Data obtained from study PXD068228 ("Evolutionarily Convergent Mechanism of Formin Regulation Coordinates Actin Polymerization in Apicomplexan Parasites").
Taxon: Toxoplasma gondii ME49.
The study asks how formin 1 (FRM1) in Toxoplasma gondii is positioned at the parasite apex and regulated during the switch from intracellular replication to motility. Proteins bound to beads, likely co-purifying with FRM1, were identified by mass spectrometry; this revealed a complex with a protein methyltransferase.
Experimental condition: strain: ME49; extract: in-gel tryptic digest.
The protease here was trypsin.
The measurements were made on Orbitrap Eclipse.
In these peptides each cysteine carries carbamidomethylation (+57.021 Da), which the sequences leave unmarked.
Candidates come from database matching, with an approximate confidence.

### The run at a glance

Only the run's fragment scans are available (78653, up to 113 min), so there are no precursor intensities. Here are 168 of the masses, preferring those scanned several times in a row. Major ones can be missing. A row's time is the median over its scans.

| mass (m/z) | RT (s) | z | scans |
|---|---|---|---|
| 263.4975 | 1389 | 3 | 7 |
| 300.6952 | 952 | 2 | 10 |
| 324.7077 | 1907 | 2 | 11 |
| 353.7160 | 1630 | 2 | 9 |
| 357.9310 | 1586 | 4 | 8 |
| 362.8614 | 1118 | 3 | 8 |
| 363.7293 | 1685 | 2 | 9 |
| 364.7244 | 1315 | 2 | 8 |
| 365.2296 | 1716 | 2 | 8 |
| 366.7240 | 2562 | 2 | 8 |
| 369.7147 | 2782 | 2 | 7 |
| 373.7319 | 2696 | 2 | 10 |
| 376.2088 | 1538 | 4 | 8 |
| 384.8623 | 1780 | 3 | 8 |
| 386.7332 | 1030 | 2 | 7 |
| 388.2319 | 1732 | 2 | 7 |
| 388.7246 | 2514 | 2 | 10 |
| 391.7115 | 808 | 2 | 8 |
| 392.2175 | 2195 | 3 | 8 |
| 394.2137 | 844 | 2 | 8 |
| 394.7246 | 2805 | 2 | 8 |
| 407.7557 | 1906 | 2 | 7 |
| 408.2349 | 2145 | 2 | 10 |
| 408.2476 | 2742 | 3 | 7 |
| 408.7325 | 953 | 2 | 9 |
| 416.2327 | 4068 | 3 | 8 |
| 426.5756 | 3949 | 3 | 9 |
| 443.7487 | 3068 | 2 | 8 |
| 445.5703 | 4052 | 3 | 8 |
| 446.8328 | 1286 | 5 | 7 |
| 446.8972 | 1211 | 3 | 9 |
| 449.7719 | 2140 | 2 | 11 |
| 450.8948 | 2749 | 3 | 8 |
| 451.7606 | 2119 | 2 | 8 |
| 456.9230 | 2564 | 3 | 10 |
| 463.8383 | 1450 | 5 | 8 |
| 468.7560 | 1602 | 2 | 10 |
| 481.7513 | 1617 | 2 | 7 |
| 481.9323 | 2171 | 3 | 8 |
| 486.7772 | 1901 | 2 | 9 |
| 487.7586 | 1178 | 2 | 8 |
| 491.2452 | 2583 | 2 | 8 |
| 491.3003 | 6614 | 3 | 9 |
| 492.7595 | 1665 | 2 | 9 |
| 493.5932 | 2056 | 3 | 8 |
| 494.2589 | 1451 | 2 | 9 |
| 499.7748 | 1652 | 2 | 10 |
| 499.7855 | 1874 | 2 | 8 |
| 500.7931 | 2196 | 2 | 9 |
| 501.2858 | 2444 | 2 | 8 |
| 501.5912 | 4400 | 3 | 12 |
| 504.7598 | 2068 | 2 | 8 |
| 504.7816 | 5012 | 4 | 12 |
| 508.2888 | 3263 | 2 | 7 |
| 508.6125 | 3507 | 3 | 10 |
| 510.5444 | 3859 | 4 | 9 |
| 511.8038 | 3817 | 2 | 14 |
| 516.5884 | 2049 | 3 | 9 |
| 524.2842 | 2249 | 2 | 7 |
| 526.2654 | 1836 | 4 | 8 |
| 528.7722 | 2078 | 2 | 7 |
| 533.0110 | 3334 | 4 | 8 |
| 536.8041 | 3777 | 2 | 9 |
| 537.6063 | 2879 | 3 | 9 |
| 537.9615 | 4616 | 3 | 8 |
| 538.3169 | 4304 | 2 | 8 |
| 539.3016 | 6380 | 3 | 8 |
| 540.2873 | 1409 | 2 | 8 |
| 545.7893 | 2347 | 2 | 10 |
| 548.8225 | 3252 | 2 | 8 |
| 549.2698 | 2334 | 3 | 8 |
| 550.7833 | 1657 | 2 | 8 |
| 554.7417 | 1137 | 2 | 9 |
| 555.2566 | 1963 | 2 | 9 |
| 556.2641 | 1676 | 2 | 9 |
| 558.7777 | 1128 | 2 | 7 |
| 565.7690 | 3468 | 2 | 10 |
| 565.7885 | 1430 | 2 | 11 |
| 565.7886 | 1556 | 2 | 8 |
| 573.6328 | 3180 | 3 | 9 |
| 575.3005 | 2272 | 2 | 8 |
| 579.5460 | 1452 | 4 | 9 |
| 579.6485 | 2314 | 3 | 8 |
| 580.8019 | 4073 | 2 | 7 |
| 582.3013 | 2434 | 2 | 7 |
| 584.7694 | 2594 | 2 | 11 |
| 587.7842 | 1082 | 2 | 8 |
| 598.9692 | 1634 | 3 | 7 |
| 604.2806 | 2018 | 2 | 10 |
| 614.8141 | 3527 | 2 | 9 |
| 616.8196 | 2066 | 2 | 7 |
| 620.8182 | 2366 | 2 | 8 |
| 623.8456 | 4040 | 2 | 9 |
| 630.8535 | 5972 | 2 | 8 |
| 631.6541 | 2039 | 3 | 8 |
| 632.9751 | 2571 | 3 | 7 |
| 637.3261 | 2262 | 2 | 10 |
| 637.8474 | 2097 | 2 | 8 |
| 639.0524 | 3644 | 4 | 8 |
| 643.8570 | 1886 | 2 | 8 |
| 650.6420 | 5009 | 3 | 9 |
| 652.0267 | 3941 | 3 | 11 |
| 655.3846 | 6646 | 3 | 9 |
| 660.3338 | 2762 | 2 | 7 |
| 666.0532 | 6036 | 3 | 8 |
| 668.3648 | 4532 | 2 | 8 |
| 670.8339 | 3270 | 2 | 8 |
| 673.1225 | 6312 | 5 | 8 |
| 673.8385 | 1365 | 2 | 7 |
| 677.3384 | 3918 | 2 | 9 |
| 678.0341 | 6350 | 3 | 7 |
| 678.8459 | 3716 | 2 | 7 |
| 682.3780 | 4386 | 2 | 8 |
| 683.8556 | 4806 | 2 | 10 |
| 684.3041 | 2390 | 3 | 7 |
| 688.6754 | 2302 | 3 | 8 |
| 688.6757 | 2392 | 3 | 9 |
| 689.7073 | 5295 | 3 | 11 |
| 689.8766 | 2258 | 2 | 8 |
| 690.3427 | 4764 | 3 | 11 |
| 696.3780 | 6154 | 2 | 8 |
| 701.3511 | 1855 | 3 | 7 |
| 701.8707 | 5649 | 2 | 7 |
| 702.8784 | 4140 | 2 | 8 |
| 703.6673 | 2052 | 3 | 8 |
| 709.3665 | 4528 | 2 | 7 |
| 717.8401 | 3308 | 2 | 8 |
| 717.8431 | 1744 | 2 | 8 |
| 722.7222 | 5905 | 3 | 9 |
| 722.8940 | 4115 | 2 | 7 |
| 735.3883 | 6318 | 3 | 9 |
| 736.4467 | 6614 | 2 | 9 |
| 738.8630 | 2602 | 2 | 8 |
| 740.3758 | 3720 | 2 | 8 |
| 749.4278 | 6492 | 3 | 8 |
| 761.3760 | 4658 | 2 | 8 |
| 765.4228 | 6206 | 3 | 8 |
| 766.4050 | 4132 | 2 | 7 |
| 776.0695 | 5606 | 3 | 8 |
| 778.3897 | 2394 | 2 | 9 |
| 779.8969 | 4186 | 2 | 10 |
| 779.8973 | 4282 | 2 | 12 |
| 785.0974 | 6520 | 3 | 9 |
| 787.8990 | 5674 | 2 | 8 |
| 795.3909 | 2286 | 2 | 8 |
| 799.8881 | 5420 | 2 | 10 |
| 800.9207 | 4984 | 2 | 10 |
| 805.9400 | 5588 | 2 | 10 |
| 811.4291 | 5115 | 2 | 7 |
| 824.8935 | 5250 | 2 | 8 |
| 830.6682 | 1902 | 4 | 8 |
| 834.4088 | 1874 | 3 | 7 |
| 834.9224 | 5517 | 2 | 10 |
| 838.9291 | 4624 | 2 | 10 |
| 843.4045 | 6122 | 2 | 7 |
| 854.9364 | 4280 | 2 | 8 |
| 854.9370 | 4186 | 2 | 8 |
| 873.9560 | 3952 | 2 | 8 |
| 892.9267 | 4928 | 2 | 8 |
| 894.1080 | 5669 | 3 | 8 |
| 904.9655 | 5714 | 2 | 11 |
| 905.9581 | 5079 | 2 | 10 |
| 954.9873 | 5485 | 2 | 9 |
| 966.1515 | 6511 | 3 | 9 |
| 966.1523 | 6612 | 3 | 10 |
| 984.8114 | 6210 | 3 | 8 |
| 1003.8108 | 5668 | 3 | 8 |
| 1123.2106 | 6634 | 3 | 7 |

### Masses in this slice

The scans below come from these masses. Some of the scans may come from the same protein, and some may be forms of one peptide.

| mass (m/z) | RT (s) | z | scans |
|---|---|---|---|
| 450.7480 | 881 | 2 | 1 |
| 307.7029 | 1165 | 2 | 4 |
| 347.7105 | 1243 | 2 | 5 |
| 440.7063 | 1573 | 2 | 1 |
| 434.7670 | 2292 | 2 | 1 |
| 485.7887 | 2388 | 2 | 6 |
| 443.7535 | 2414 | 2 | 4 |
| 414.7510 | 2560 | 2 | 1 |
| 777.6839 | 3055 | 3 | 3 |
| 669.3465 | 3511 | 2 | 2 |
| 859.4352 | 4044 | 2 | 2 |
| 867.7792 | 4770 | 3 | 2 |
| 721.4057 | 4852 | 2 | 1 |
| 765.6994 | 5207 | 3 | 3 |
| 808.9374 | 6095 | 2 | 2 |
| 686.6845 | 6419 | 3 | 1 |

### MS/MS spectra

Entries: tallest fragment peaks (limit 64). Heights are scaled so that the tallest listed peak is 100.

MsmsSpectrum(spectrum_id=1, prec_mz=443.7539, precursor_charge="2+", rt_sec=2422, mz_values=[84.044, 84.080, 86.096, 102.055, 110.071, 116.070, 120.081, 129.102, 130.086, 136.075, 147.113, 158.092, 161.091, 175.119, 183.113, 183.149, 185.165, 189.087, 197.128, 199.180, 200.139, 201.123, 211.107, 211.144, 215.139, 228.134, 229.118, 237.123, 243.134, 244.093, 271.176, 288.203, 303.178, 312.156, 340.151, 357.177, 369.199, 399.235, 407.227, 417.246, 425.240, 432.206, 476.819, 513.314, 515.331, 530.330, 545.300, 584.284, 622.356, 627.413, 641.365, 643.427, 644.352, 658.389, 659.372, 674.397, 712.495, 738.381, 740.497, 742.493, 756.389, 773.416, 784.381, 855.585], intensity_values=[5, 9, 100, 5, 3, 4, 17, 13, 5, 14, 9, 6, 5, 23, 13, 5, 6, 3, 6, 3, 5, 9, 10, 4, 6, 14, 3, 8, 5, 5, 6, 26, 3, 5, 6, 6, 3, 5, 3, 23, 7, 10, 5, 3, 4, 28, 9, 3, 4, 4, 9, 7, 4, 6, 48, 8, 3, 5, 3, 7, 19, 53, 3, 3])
Rank 1: LNELELR - 99%
Protein: RNA-binding protein (TGME49_263595, S8GMK3)
Explained peaks: 86.096 [L/I immonium] | 773.416 [y6] | 659.372 [y5] | 530.330 [y4] | 288.203 [y2] | 175.119 [y1] | 417.246 [y3] | 756.389 [y6-NH3] | 228.134 [b2] | 211.107 [b2-NH3] | 641.365 [y5-H2O] | 215.139 [internal-EL-CO] | 158.092 [y1-NH3] | 271.176 [y2-NH3] | 340.151 [b3-NH3] | 357.177 [b3] | 200.139 [a2] | 399.235 [y3-H2O] | 84.044 [E-H2O immonium] | 244.093 [internal-NE] | 243.134 [internal-EL] | 102.055 [E immonium]

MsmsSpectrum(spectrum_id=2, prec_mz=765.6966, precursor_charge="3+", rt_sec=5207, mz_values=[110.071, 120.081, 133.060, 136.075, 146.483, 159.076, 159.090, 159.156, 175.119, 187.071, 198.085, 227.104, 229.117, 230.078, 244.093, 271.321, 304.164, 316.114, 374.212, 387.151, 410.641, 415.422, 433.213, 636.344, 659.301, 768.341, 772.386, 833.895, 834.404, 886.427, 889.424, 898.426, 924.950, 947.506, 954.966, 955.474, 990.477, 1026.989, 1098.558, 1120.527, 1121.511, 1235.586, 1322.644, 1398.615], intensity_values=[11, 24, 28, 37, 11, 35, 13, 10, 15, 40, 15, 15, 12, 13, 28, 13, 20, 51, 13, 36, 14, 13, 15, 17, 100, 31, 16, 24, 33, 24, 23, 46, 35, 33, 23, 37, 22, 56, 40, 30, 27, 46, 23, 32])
Rank 1: DAEAIEGTWSHGLEYYVAQR - 99%
Protein: KRUF family protein (TGME49_250955, S8EU77)
Explained peaks: 316.114 [b3] | 898.426 [y15++] | 187.071 [b2] | 1098.558 [y9] | 955.474 [y16++ isotope] | 136.075 [Y immonium] | 387.151 [b4] | 159.076 [a2] | 834.404 [y14++ isotope] | 833.895 [y14++] | 1322.644 [y11] | 954.966 [y16++] | 889.424 [y15-H2O++] | 990.477 [y17++] | 636.344 [y5] | 175.119 [y1] | 374.212 [y3] | 159.090 [W immonium] | 110.071 [H immonium]
Likely also present: NQGFLSIHYDYANLPEEER (3+), giving 304.164 [y2] | 659.301 [y5] | 772.386 [y6] | 886.427 [y7] | 1120.527 [y9] | 1398.615 [y11]

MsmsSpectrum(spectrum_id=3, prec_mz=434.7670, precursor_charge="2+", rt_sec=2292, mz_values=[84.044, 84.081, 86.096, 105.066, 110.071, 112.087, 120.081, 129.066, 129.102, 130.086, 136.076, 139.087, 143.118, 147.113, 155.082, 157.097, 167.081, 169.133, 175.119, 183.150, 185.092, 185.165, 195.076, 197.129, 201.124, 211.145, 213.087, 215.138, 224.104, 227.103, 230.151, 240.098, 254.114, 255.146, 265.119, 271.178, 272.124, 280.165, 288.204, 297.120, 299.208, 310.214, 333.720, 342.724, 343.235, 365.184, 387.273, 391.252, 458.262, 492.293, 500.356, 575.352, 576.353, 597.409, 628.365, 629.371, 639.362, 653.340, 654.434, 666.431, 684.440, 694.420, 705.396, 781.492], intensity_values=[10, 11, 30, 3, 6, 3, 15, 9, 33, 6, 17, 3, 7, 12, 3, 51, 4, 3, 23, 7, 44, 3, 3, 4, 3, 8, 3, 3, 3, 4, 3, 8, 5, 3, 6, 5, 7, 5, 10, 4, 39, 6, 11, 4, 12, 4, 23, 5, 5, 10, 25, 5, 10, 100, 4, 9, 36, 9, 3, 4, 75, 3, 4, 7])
Rank 1: SPSPLVIR - 99%
Protein: KRUF family protein (TGME49_250955, S8EU77)
Explained peaks: 597.409 [y5] | 684.440 [y6] | 157.097 [a2] | 185.092 [b2] | 299.208 [y5++] | 86.096 [L/I immonium] | 500.356 [y4] | 387.273 [y3] | 175.119 [y1] | 333.720 [y6-H2O++] | 288.204 [y2] | 211.145 [internal-PL] | 183.150 [internal-PL-CO] | 272.124 [b3] | 781.492 [y7] | 310.214 [internal-PLV] | 391.252 [y7++] | 271.178 [y2-NH3] | 254.114 [b3-H2O] | 666.431 [y6-H2O] | 167.081 [b2-H2O] | 342.724 [y6++] | 112.087 [R-NH3 immonium] | 694.420 [b7]

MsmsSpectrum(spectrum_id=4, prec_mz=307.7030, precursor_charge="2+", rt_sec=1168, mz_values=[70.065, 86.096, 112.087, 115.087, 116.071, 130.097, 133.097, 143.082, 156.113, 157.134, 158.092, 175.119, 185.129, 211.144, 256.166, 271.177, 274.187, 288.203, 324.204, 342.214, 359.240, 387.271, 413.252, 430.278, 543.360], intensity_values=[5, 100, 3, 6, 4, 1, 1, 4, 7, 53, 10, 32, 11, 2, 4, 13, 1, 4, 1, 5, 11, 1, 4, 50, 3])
Rank 1: none found

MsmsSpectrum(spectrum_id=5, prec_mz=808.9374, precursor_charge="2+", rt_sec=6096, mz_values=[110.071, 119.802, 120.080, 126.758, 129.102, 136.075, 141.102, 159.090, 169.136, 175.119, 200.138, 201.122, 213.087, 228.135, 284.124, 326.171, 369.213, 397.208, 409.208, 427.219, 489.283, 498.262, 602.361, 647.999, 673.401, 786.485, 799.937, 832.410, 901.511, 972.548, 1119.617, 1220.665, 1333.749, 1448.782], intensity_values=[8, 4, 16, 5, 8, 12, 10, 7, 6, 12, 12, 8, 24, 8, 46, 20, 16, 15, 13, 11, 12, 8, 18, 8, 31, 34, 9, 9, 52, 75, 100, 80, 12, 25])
Rank 1: APDLTFADLAISNLR - 99%
Protein: KRUF family protein (TGME49_250955, S8EU77)
Explained peaks: 1119.617 [y10] | 1220.665 [y11] | 972.548 [y9] | 901.511 [y8] | 284.124 [b3] | 786.485 [y7] | 673.401 [y6] | 1448.782 [y13] | 213.087 [internal-PD] | 326.171 [internal-PDL] | 602.361 [y5] | 120.080 [F immonium] | 369.213 [a4] | 397.208 [b4] | 1333.749 [y12] | 489.283 [y4] | 200.138 [internal-NL-CO] | 175.119 [y1] | 427.219 [internal-PDLT] | 141.102 [a2] | 799.937 [precursor-H2O++] | 228.135 [internal-NL] | 201.122 [internal-IS]

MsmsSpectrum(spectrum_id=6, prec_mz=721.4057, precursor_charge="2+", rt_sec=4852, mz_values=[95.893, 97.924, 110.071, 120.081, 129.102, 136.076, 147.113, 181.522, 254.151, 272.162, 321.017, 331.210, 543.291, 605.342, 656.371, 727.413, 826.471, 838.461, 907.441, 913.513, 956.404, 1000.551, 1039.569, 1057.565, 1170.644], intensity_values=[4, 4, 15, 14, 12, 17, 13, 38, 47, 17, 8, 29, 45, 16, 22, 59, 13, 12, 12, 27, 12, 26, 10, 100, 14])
Rank 1: GTLLGSSVALPDVGR - 99%
Protein: KRUF family protein (TGME49_250955, S8EU77)
Explained peaks: 1057.565 [y11] | 727.413 [y7] | 254.151 [b3-H2O] | 543.291 [y5] | 331.210 [y3] | 913.513 [y9] | 1000.551 [y10] | 656.371 [y6] | 272.162 [b3] | 1170.644 [y12]

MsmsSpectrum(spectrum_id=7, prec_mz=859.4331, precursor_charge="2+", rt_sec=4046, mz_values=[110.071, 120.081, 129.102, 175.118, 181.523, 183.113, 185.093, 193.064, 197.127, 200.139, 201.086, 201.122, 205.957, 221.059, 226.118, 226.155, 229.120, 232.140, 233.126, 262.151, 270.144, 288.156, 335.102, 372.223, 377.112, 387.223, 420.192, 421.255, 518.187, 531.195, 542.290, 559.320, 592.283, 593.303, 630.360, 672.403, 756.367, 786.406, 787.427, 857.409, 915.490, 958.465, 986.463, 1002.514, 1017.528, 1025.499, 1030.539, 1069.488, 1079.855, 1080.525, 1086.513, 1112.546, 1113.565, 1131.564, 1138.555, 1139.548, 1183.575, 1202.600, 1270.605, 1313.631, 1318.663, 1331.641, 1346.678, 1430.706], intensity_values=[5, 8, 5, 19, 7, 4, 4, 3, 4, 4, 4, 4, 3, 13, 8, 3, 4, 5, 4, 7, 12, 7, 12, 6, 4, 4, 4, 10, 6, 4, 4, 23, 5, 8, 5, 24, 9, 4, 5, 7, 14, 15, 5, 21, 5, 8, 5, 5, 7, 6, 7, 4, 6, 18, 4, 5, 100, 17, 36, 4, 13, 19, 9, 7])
Rank 1: SSIVEAESGADIPSISR - 99%
Protein: Replication factor-a protein 1 (Rpa1) subfamily protein (TGME49_236080, S8G4V7)
Explained peaks: 672.403 [y6] | 559.320 [y5] | 1002.514 [y10] | 175.118 [y1] | 1331.641 [y13] | 1131.564 [y11] | 1202.600 [y12] | 915.490 [y9] | 270.144 [b3-H2O] | 288.156 [b3] | 1430.706 [y14] | 262.151 [y2] | 1113.565 [y11-H2O] | 787.427 [y7] | 542.290 [y5-NH3] | 1313.631 [y13-H2O] | 387.223 [b4]

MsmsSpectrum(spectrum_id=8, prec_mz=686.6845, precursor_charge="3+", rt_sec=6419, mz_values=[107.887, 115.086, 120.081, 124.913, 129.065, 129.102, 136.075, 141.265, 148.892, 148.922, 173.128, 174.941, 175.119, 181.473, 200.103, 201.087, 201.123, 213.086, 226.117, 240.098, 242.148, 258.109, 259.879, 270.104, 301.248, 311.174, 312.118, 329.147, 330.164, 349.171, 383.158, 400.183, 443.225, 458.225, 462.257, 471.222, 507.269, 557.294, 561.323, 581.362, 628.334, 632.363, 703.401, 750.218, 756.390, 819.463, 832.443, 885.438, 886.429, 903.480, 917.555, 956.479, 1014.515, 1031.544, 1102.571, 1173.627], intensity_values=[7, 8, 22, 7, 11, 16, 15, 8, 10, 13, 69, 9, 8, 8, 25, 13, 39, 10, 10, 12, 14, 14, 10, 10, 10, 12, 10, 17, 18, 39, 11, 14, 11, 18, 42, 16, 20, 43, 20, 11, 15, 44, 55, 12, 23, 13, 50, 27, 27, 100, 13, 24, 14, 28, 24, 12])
Rank 1: SLEQVAQEAAQAEAAVLSDK - 99%
Protein: Replication factor-a protein 1 (Rpa1) subfamily protein (TGME49_236080, S8G4V7)
Explained peaks: 903.480 [y9] | 173.128 [a2] | 703.401 [y7] | 832.443 [y8] | 632.363 [y6] | 557.294 [b5] | 462.257 [y4] | 349.171 [y3] | 201.123 [b2] | 1031.544 [y10] | 885.438 [b8] | 200.103 [internal-AQ] | 1102.571 [y11] | 956.479 [b9] | 756.390 [b7] | 507.269 [y10-H2O++] | 561.323 [y5] | 458.225 [b4] | 330.164 [b3] | 329.147 [internal-AQE] | 129.102 [y1-H2O] | 628.334 [b6] | 400.183 [internal-AQEA] | 258.109 [internal-EQ] | 242.148 [internal-AAV] | 1014.515 [y10-NH3] | 201.087 [internal-EA] | 240.098 [internal-EQ-H2O] | 1173.627 [y12]

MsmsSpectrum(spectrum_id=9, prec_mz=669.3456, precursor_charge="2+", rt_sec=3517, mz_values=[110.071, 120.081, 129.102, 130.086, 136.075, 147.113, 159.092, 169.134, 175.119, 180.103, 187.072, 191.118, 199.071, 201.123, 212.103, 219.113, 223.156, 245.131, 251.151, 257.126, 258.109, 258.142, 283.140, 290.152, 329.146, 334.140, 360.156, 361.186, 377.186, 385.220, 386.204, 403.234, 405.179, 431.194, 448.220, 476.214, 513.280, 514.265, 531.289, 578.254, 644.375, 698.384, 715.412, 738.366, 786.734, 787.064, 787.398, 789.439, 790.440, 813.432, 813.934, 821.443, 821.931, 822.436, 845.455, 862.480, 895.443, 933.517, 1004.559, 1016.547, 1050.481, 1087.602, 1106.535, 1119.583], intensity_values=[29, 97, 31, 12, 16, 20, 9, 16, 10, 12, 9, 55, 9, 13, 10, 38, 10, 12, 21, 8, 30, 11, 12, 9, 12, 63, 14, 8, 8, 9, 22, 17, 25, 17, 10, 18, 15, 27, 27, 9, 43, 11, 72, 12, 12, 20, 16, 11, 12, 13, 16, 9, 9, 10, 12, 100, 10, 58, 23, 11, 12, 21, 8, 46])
Rank 1: FADAAFALQQQK - 99%
Protein: Replication factor-a protein 1 (Rpa1) subfamily protein (TGME49_236080, S8G4V7)
Explained peaks: 862.480 [y7] | 120.081 [F immonium] | 715.412 [y6] | 334.140 [b3] | 933.517 [y8] | 191.118 [a2] | 1119.583 [y10] | 644.375 [y5] | 219.113 [b2] | 129.102 [y1-H2O] | 258.109 [internal-ADA] | 514.265 [y4-NH3] | 531.289 [y4] | 405.179 [b4] | 1004.559 [y9] | 386.204 [y3-NH3] | 147.113 [y1] | 476.214 [b5] | 403.234 [y3] | 513.280 [y4-H2O] | 130.086 [y1-NH3] | 329.146 [internal-ADAA] | 845.455 [y7-NH3] | 258.142 [y2-NH3] | 698.384 [y6-NH3] | 448.220 [a5] | 385.220 [y3-H2O] | 187.072 [internal-AD] | 290.152 [internal-AAF] | 257.126 [internal-QQ] | 377.186 [a4] | 361.186 [internal-AAFA]

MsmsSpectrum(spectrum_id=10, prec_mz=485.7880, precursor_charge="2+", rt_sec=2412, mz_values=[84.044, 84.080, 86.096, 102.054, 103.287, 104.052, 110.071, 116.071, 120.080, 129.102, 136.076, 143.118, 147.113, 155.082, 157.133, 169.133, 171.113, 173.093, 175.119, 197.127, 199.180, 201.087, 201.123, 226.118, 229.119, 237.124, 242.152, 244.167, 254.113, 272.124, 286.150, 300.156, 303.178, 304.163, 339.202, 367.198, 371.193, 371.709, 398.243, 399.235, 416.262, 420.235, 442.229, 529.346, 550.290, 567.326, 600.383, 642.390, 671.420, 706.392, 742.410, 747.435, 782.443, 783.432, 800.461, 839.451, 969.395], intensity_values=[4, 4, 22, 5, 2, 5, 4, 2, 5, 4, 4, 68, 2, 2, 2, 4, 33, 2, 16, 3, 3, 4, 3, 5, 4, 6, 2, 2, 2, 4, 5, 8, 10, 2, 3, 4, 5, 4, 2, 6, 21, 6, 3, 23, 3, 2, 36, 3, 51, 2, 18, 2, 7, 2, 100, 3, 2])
Rank 1: AVEAALLQR - 99%
Protein: KRUF family protein (TGME49_250955, S8EU77)
Explained peaks: 800.461 [y7] | 143.118 [a2] | 671.420 [y6] | 600.383 [y5] | 171.113 [b2] | 529.346 [y4] | 86.096 [L/I immonium] | 416.262 [y3] | 175.119 [y1] | 303.178 [y2] | 300.156 [b3] | 399.235 [y3-NH3] | 286.150 [y2-NH3] | 371.193 [b4] | 102.054 [E immonium] | 84.044 [E-H2O immonium] | 272.124 [internal-EAA] | 229.119 [internal-VE] | 201.087 [internal-EA] | 442.229 [b5] | 201.123 [internal-VE-CO] | 783.432 [y7-NH3] | 242.152 [internal-LQ] | 173.093 [internal-EA-CO] | 254.113 [internal-EAA-H2O]

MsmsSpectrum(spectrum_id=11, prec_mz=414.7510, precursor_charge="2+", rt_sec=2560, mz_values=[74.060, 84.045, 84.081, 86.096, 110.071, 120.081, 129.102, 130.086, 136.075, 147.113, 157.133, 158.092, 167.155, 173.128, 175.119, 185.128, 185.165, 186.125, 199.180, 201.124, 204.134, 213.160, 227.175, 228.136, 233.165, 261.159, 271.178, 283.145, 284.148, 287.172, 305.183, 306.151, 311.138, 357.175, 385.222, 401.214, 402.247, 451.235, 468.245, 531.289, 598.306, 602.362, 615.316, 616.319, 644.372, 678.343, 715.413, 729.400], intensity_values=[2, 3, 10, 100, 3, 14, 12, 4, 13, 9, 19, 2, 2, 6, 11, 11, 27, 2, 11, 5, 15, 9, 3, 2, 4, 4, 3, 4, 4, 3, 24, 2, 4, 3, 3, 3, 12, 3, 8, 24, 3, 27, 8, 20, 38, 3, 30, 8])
Rank 1: LAIENLR - 99%
Protein: KRUF family protein (TGME49_250955, S8EU77)
Explained peaks: 86.096 [L/I immonium] | 644.372 [y5] | 715.413 [y6] | 531.289 [y4] | 157.133 [a2] | 402.247 [y3] | 185.128 [b2] | 175.119 [y1] | 84.045 [E-H2O immonium] | 271.178 [y2-NH3] | 357.175 [internal-IEN] | 385.222 [y3-NH3] | 228.136 [internal-NL] | 158.092 [y1-NH3]

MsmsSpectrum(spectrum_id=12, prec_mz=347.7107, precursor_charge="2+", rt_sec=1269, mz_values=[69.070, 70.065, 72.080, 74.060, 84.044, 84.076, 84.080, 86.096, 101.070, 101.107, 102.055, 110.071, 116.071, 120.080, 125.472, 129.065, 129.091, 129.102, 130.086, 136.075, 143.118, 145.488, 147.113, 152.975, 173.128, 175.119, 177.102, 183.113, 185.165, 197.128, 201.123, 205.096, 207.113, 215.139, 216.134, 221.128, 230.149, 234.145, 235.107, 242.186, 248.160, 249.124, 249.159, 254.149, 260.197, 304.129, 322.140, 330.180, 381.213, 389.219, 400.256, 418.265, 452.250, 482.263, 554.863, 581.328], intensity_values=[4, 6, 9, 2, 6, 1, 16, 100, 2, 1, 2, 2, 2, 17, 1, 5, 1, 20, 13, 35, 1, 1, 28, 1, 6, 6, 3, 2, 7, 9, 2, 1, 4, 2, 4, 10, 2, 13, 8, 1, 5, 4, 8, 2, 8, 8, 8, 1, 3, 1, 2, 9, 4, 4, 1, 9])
Rank 1: none found

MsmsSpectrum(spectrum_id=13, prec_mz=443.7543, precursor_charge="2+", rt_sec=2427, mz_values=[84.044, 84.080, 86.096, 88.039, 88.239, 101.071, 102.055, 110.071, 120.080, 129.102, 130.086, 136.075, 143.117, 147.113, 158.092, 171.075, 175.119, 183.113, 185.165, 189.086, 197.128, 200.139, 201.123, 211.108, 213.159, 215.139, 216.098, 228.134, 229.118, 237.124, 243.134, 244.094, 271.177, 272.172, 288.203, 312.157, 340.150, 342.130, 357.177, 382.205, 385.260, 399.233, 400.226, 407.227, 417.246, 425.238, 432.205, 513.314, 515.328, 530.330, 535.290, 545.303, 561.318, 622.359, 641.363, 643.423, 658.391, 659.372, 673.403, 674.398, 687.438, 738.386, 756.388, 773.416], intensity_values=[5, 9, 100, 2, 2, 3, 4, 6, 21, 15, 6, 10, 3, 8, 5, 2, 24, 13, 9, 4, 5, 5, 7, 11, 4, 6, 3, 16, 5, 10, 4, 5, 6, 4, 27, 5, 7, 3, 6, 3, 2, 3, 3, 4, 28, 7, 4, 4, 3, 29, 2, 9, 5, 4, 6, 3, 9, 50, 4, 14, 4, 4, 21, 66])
Same precursor as scan 1 and at about the same time. Recurring here: that scan's b2, b3, y1, y2, y3, y4, y5 and y6.
Rank 1: LNELELR - 99%
Protein: RNA-binding protein (TGME49_263595, S8GMK3)
Explained peaks: 86.096 [L/I immonium] | 773.416 [y6] | 659.372 [y5] | 530.330 [y4] | 417.246 [y3] | 288.203 [y2] | 175.119 [y1] | 756.388 [y6-NH3] | 228.134 [b2] | 211.108 [b2-NH3] | 340.150 [b3-NH3] | 215.139 [internal-EL-CO] | 271.177 [y2-NH3] | 357.177 [b3] | 641.363 [y5-H2O] | 200.139 [a2] | 84.044 [E-H2O immonium] | 158.092 [y1-NH3] | 244.094 [internal-NE] | 243.134 [internal-EL] | 102.055 [E immonium] | 216.098 [internal-NE-CO] | 399.233 [y3-H2O]

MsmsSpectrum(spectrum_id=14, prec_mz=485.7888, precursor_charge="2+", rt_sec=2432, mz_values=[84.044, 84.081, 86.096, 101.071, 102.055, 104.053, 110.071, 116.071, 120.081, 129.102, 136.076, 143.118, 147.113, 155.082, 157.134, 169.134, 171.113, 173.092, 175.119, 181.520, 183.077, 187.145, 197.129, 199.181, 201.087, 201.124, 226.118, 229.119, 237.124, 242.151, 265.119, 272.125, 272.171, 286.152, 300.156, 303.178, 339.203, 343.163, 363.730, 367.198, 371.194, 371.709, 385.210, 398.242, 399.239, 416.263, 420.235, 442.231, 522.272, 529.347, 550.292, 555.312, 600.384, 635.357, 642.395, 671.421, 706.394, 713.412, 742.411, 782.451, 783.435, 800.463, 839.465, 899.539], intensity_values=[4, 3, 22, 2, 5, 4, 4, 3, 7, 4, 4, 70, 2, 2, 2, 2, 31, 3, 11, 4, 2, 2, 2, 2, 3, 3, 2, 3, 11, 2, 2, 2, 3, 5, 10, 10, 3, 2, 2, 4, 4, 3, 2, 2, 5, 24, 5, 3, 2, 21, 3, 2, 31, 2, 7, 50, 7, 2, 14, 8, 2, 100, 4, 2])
The same precursor as scan 10 and at about the same time. The peaks in common include scan 10's b5, y1, y2, y3, y4, y5, y6 and y7.
Rank 1: AVEAALLQR - 99%
Protein: KRUF family protein (TGME49_250955, S8EU77)
Explained peaks: 800.463 [y7] | 143.118 [a2] | 671.421 [y6] | 600.384 [y5] | 171.113 [b2] | 416.263 [y3] | 86.096 [L/I immonium] | 529.347 [y4] | 175.119 [y1] | 300.156 [b3] | 303.178 [y2] | 782.451 [y7-H2O] | 399.239 [y3-NH3] | 102.055 [E immonium] | 286.152 [y2-NH3] | 371.194 [b4] | 84.044 [E-H2O immonium] | 229.119 [internal-VE] | 201.124 [internal-VE-CO] | 173.092 [internal-EA-CO] | 201.087 [internal-EA] | 442.231 [b5] | 385.210 [internal-EAAL] | 272.125 [internal-EAA] | 783.435 [y7-NH3] | 555.312 [b6] | 242.151 [internal-LQ] | 183.077 [internal-EA-H2O] | 101.071 [Q immonium] | 899.539 [y8]

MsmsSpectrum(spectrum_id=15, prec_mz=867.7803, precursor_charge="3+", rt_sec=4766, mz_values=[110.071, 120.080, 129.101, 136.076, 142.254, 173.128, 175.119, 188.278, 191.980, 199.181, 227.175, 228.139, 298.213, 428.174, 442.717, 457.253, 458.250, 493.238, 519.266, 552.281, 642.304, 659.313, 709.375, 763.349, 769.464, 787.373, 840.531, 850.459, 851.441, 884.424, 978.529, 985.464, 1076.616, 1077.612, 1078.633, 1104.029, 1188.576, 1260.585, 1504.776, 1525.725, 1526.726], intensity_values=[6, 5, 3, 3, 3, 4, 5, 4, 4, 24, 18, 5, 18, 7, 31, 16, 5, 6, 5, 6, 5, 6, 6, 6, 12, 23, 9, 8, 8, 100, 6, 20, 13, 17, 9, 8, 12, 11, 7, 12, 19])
Rank 1: LLAAGVDLSHVPGDASLTPGASDQGPR - 90%
Protein: KRUF family protein (TGME49_250955, S8EU77)
Explained peaks: 884.424 [y9] | 442.717 [y9++] | 199.181 [a2] | 787.373 [y8] | 985.464 [y10] | 1526.726 [y16 isotope] | 227.175 [b2] | 298.213 [b3] | 457.253 [y4] | 1076.616 [b11] | 1525.725 [y16] | 850.459 [b18-H2O++] | 493.238 [y10++] | 110.071 [H immonium] | 659.313 [y6] | 175.119 [y1]

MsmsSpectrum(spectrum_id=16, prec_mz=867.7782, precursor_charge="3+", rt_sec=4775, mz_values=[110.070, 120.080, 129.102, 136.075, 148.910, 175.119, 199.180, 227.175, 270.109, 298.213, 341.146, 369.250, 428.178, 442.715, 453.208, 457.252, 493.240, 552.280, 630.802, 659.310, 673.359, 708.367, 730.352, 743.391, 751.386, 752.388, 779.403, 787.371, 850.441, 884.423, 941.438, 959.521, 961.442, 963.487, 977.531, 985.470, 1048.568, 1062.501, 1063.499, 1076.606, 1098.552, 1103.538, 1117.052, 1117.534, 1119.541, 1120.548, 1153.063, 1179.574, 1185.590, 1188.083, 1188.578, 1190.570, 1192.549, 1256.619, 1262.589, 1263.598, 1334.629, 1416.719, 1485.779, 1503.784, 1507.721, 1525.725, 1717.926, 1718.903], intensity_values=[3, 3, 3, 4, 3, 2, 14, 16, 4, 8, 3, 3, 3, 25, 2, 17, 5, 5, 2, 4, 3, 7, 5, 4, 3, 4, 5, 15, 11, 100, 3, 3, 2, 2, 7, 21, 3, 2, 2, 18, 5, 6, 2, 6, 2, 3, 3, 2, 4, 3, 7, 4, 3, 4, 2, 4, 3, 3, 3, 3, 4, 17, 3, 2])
Same precursor as scan 15 and at about the same time. Shared peaks include that scan's y4, y6, y8, y9, y9++, y10, y10++ and y16.
Rank 1: LLAAGVDLSHVPGDASLTPGASDQGPR - 99%
Protein: KRUF family protein (TGME49_250955, S8EU77)
Explained peaks: 884.423 [y9] | 442.715 [y9++] | 985.470 [y10] | 1076.606 [b11] | 457.252 [y4] | 1525.725 [y16] | 227.175 [b2] | 787.371 [y8] | 199.180 [a2] | 298.213 [b3] | 977.531 [b10] | 1188.578 [y25++ isotope] | 730.352 [y7] | 493.240 [y10++] | 1098.552 [y11] | 659.310 [y6] | 1185.590 [y12] | 743.391 [b16-H2O++] | 1256.619 [y13] | 752.388 [b16++] | 1507.721 [y16-H2O] | 270.109 [internal-PGD] | 428.178 [internal-PGDAS] | 1503.784 [b16] | 110.070 [H immonium] | 959.521 [b10-H2O] | 1717.926 [b18] | 673.359 [b14++] | 369.250 [b4] | 1188.083 [y25++] | 341.146 [internal-PGDA] | 1485.779 [b16-H2O] | 1117.052 [y23++] | 175.119 [y1] | 453.208 [internal-DLSH] | 1179.574 [y25-NH3++]

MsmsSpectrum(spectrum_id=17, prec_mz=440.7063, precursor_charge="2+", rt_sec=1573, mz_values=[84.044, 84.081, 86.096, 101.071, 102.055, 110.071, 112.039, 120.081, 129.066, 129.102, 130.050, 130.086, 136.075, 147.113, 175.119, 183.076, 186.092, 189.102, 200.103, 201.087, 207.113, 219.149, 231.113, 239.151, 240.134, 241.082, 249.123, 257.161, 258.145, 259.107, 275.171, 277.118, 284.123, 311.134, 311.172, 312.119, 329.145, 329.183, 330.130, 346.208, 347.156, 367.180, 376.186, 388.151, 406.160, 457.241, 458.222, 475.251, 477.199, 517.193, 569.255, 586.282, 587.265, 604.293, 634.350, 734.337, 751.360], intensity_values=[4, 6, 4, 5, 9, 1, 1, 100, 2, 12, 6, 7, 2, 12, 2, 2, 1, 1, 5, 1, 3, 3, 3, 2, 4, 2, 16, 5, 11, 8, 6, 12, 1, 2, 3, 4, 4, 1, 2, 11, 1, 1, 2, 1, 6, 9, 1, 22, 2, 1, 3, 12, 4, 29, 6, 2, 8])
Rank 1: EAEEM(ox)KK - 45% or EKAEEM(ox)K - 10% or KEAEEM(ox)K - 5%
Explained peaks under the best match: 129.102 [y1-H2O] | 147.113 [y1] | 102.055 [a1] | 751.360 [y6] | 130.086 [y1-NH3] | 84.081 [K-NH3 immonium] | 84.044 [E-H2O immonium] | 312.119 [b3-H2O] | 330.130 [b3] | 376.186 [y6++] | 183.076 [b2-H2O] | 734.337 [y6-NH3] | 201.087 [b2] | 367.180 [y6-H2O++]

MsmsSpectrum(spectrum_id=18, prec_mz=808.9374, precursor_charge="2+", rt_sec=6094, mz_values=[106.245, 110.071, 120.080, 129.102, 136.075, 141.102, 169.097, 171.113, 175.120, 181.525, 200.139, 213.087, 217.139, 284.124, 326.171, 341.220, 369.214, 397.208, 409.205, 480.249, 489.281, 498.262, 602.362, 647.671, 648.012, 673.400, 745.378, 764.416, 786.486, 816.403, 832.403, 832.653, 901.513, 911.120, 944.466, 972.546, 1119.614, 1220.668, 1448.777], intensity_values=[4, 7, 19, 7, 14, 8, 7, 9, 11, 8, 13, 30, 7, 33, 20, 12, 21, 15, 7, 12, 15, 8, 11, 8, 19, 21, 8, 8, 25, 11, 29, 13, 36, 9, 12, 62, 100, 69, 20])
Same precursor as scan 5 and at about the same time. The peaks in common include that scan's y5, y6, y7, y8, y9, y10, y11 and y13.
Rank 1: APDLTFADLAISNLR - 99%
Protein: KRUF family protein (TGME49_250955, S8EU77)
Explained peaks: 1119.614 [y10] | 1220.668 [y11] | 972.546 [y9] | 901.513 [y8] | 284.124 [b3] | 213.087 [internal-PD] | 786.486 [y7] | 673.400 [y6] | 369.214 [a4] | 326.171 [internal-PDL] | 1448.777 [y13] | 120.080 [F immonium] | 489.281 [y4] | 397.208 [b4] | 480.249 [b5-H2O] | 944.466 [b9] | 175.120 [y1] | 602.362 [y5] | 498.262 [b5] | 764.416 [y14-H2O++] | 141.102 [a2] | 169.097 [b2]

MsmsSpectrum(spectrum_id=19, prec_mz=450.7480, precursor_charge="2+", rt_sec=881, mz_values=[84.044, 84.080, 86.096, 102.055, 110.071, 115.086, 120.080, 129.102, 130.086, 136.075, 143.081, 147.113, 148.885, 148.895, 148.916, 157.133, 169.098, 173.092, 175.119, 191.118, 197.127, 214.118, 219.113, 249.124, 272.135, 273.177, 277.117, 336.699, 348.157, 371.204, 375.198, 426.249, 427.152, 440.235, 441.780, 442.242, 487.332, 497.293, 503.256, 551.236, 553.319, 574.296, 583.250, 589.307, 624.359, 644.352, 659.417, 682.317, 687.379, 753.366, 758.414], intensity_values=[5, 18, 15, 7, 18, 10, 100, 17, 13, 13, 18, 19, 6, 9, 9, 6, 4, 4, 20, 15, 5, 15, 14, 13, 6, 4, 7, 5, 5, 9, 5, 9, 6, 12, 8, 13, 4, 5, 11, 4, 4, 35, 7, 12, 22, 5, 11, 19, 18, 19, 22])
Rank 1: AAALAQAER - 99%
Protein: RNA-binding protein (TGME49_263595, S8GMK3)
Explained peaks: 574.296 [y5] | 758.414 [y7] | 175.119 [y1] | 687.379 [y6] | 143.081 [b2] | 86.096 [L/I immonium] | 214.118 [b3] | 503.256 [y4] | 115.086 [a2] | 102.055 [E immonium] | 84.044 [E-H2O immonium] | 375.198 [y3]

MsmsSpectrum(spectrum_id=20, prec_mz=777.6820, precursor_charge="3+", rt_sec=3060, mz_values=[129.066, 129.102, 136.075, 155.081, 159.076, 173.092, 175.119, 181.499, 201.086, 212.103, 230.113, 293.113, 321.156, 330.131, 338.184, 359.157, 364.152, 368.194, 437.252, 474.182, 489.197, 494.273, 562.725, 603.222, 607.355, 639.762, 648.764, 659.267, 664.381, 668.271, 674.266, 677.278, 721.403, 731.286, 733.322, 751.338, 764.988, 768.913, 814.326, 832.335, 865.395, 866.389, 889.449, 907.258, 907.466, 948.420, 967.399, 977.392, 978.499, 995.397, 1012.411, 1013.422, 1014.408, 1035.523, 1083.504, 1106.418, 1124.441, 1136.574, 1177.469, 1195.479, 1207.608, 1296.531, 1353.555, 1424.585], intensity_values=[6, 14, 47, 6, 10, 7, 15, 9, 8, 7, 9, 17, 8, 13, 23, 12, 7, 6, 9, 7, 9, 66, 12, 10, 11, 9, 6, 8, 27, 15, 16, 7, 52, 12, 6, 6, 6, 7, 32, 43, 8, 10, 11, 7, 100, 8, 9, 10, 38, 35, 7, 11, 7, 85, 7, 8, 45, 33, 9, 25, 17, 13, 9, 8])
Rank 1: KDDDEAGTYEATGAEGGGIGVYR - 99%
Protein: RNA-binding protein (TGME49_263595, S8GMK3)
Explained peaks: 907.466 [y9] | 1035.523 [y11] | 494.273 [y4] | 721.403 [y7] | 136.075 [Y immonium] | 1124.441 [b10] | 832.335 [b8] | 978.499 [y10] | 995.397 [b9] | 1136.574 [y12] | 814.326 [b8-H2O] | 664.381 [y6] | 1195.479 [b11] | 338.184 [y2] | 1207.608 [y13] | 293.113 [b5-H2O++] | 674.266 [b6] | 668.271 [b13-H2O++] | 175.119 [y1] | 1296.531 [b12] | 359.157 [b3] | 562.725 [b10++] | 731.286 [b7] | 889.449 [y9-H2O] | 607.355 [y5] | 159.076 [internal-GT] | 977.392 [b9-H2O] | 603.222 [b5] | 1353.555 [b13] | 489.197 [b9-H2O++] | 437.252 [y3] | 230.113 [internal-AGT] | 639.762 [b12-H2O++] | 1177.469 [b11-H2O] | 967.399 [a9] | 321.156 [y2-NH3] | 1424.585 [b14] | 1106.418 [b10-H2O] | 201.086 [internal-EA] | 212.103 [internal-AGT-H2O] | 173.092 [internal-AT] | 364.152 [internal-YEA] | 474.182 [b4] | 677.278 [b13++] | 155.081 [internal-AT-H2O] | 129.066 [internal-AG] | 648.764 [b12++]

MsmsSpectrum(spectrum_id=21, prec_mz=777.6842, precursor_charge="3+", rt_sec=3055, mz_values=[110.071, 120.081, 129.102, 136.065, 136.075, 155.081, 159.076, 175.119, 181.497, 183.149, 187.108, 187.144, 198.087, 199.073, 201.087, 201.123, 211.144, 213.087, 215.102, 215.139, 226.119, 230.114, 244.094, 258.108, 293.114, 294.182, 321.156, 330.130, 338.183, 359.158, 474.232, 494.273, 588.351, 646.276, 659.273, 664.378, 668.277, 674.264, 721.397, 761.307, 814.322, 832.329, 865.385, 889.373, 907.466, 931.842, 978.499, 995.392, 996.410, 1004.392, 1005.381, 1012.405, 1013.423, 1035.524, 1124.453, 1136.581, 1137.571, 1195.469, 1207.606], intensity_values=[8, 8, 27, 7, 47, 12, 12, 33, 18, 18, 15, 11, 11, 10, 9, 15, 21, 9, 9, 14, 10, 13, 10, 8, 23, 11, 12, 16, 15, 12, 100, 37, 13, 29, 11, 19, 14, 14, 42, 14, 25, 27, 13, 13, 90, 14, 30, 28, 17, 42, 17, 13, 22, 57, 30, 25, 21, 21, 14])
Same precursor as scan 20 and at about the same time. Shared peaks include scan 20's y4, y6, y7, y9, y10, y11, y12 and y13.
Rank 1: KDDDEAGTYEATGAEGGGIGVYR - 99%
Protein: RNA-binding protein (TGME49_263595, S8GMK3)
Explained peaks: 907.466 [y9] | 1035.524 [y11] | 136.075 [Y immonium] | 721.397 [y7] | 494.273 [y4] | 175.119 [y1] | 1124.453 [b10] | 978.499 [y10] | 995.392 [b9] | 832.329 [b8] | 1136.581 [y12] | 814.322 [b8-H2O] | 293.114 [b5-H2O++] | 1195.469 [b11] | 664.378 [y6] | 338.183 [y2] | 674.264 [b6] | 1207.606 [y13] | 668.277 [b13-H2O++] | 230.114 [internal-AGT] | 359.158 [b3] | 321.156 [y2-NH3] | 159.076 [internal-GT] | 226.119 [b2-H2O] | 244.094 [internal-EGG] | 201.087 [internal-EA] | 258.108 [internal-EAG]

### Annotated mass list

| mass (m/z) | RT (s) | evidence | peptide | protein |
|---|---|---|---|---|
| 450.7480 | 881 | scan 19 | AAALAQAER | RNA-binding protein (S8GMK3) |
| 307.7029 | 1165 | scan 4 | unknown | - |
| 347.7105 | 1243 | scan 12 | unknown | - |
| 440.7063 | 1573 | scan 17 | EAEEM(ox)KK (only a guess) | - |
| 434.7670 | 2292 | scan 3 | SPSPLVIR | KRUF family protein (S8EU77) |
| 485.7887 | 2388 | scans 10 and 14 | AVEAALLQR | KRUF family protein (S8EU77) |
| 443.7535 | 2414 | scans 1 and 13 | LNELELR | RNA-binding protein (S8GMK3) |
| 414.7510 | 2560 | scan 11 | LAIENLR | KRUF family protein (S8EU77) |
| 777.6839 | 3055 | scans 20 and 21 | KDDDEAGTYEATGAEGGGIGVYR | RNA-binding protein (S8GMK3) |
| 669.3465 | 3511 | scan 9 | FADAAFALQQQK | Replication factor-a protein 1 (Rpa1) subfamily protein (S8G4V7) |
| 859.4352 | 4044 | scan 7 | SSIVEAESGADIPSISR | Replication factor-a protein 1 (Rpa1) subfamily protein (S8G4V7) |
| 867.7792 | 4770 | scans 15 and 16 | LLAAGVDLSHVPGDASLTPGASDQGPR | KRUF family protein (S8EU77) |
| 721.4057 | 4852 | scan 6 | GTLLGSSVALPDVGR | KRUF family protein (S8EU77) |
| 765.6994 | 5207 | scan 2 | DAEAIEGTWSHGLEYYVAQR | KRUF family protein (S8EU77) |
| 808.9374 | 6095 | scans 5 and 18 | APDLTFADLAISNLR | KRUF family protein (S8EU77) |
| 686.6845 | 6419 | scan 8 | SLEQVAQEAAQAEAAVLSDK | Replication factor-a protein 1 (Rpa1) subfamily protein (S8G4V7) |

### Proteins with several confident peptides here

- Scans 1, 13, 19, 20 and 21: 3 peptides of RNA-binding protein (TGME49_263595, S8GMK3). These scans cover residues 88-94, 195-217 and 226-234 of its 467 residues.
- Scans 2, 3, 5, 6, 10, 11, 14, 15, 16 and 18: 7 peptides of KRUF family protein (TGME49_250955, S8EU77). These scans cover residues 73-99, 282-296, 302-308, 340-347, 365-373, 426-440 and 442-461 of its 831 residues.
- Scans 7, 8 and 9: 3 peptides of Replication factor-a protein 1 (Rpa1) subfamily protein (TGME49_236080, S8G4V7). These scans cover residues 92-103, 548-564 and 711-730 of its 900 residues.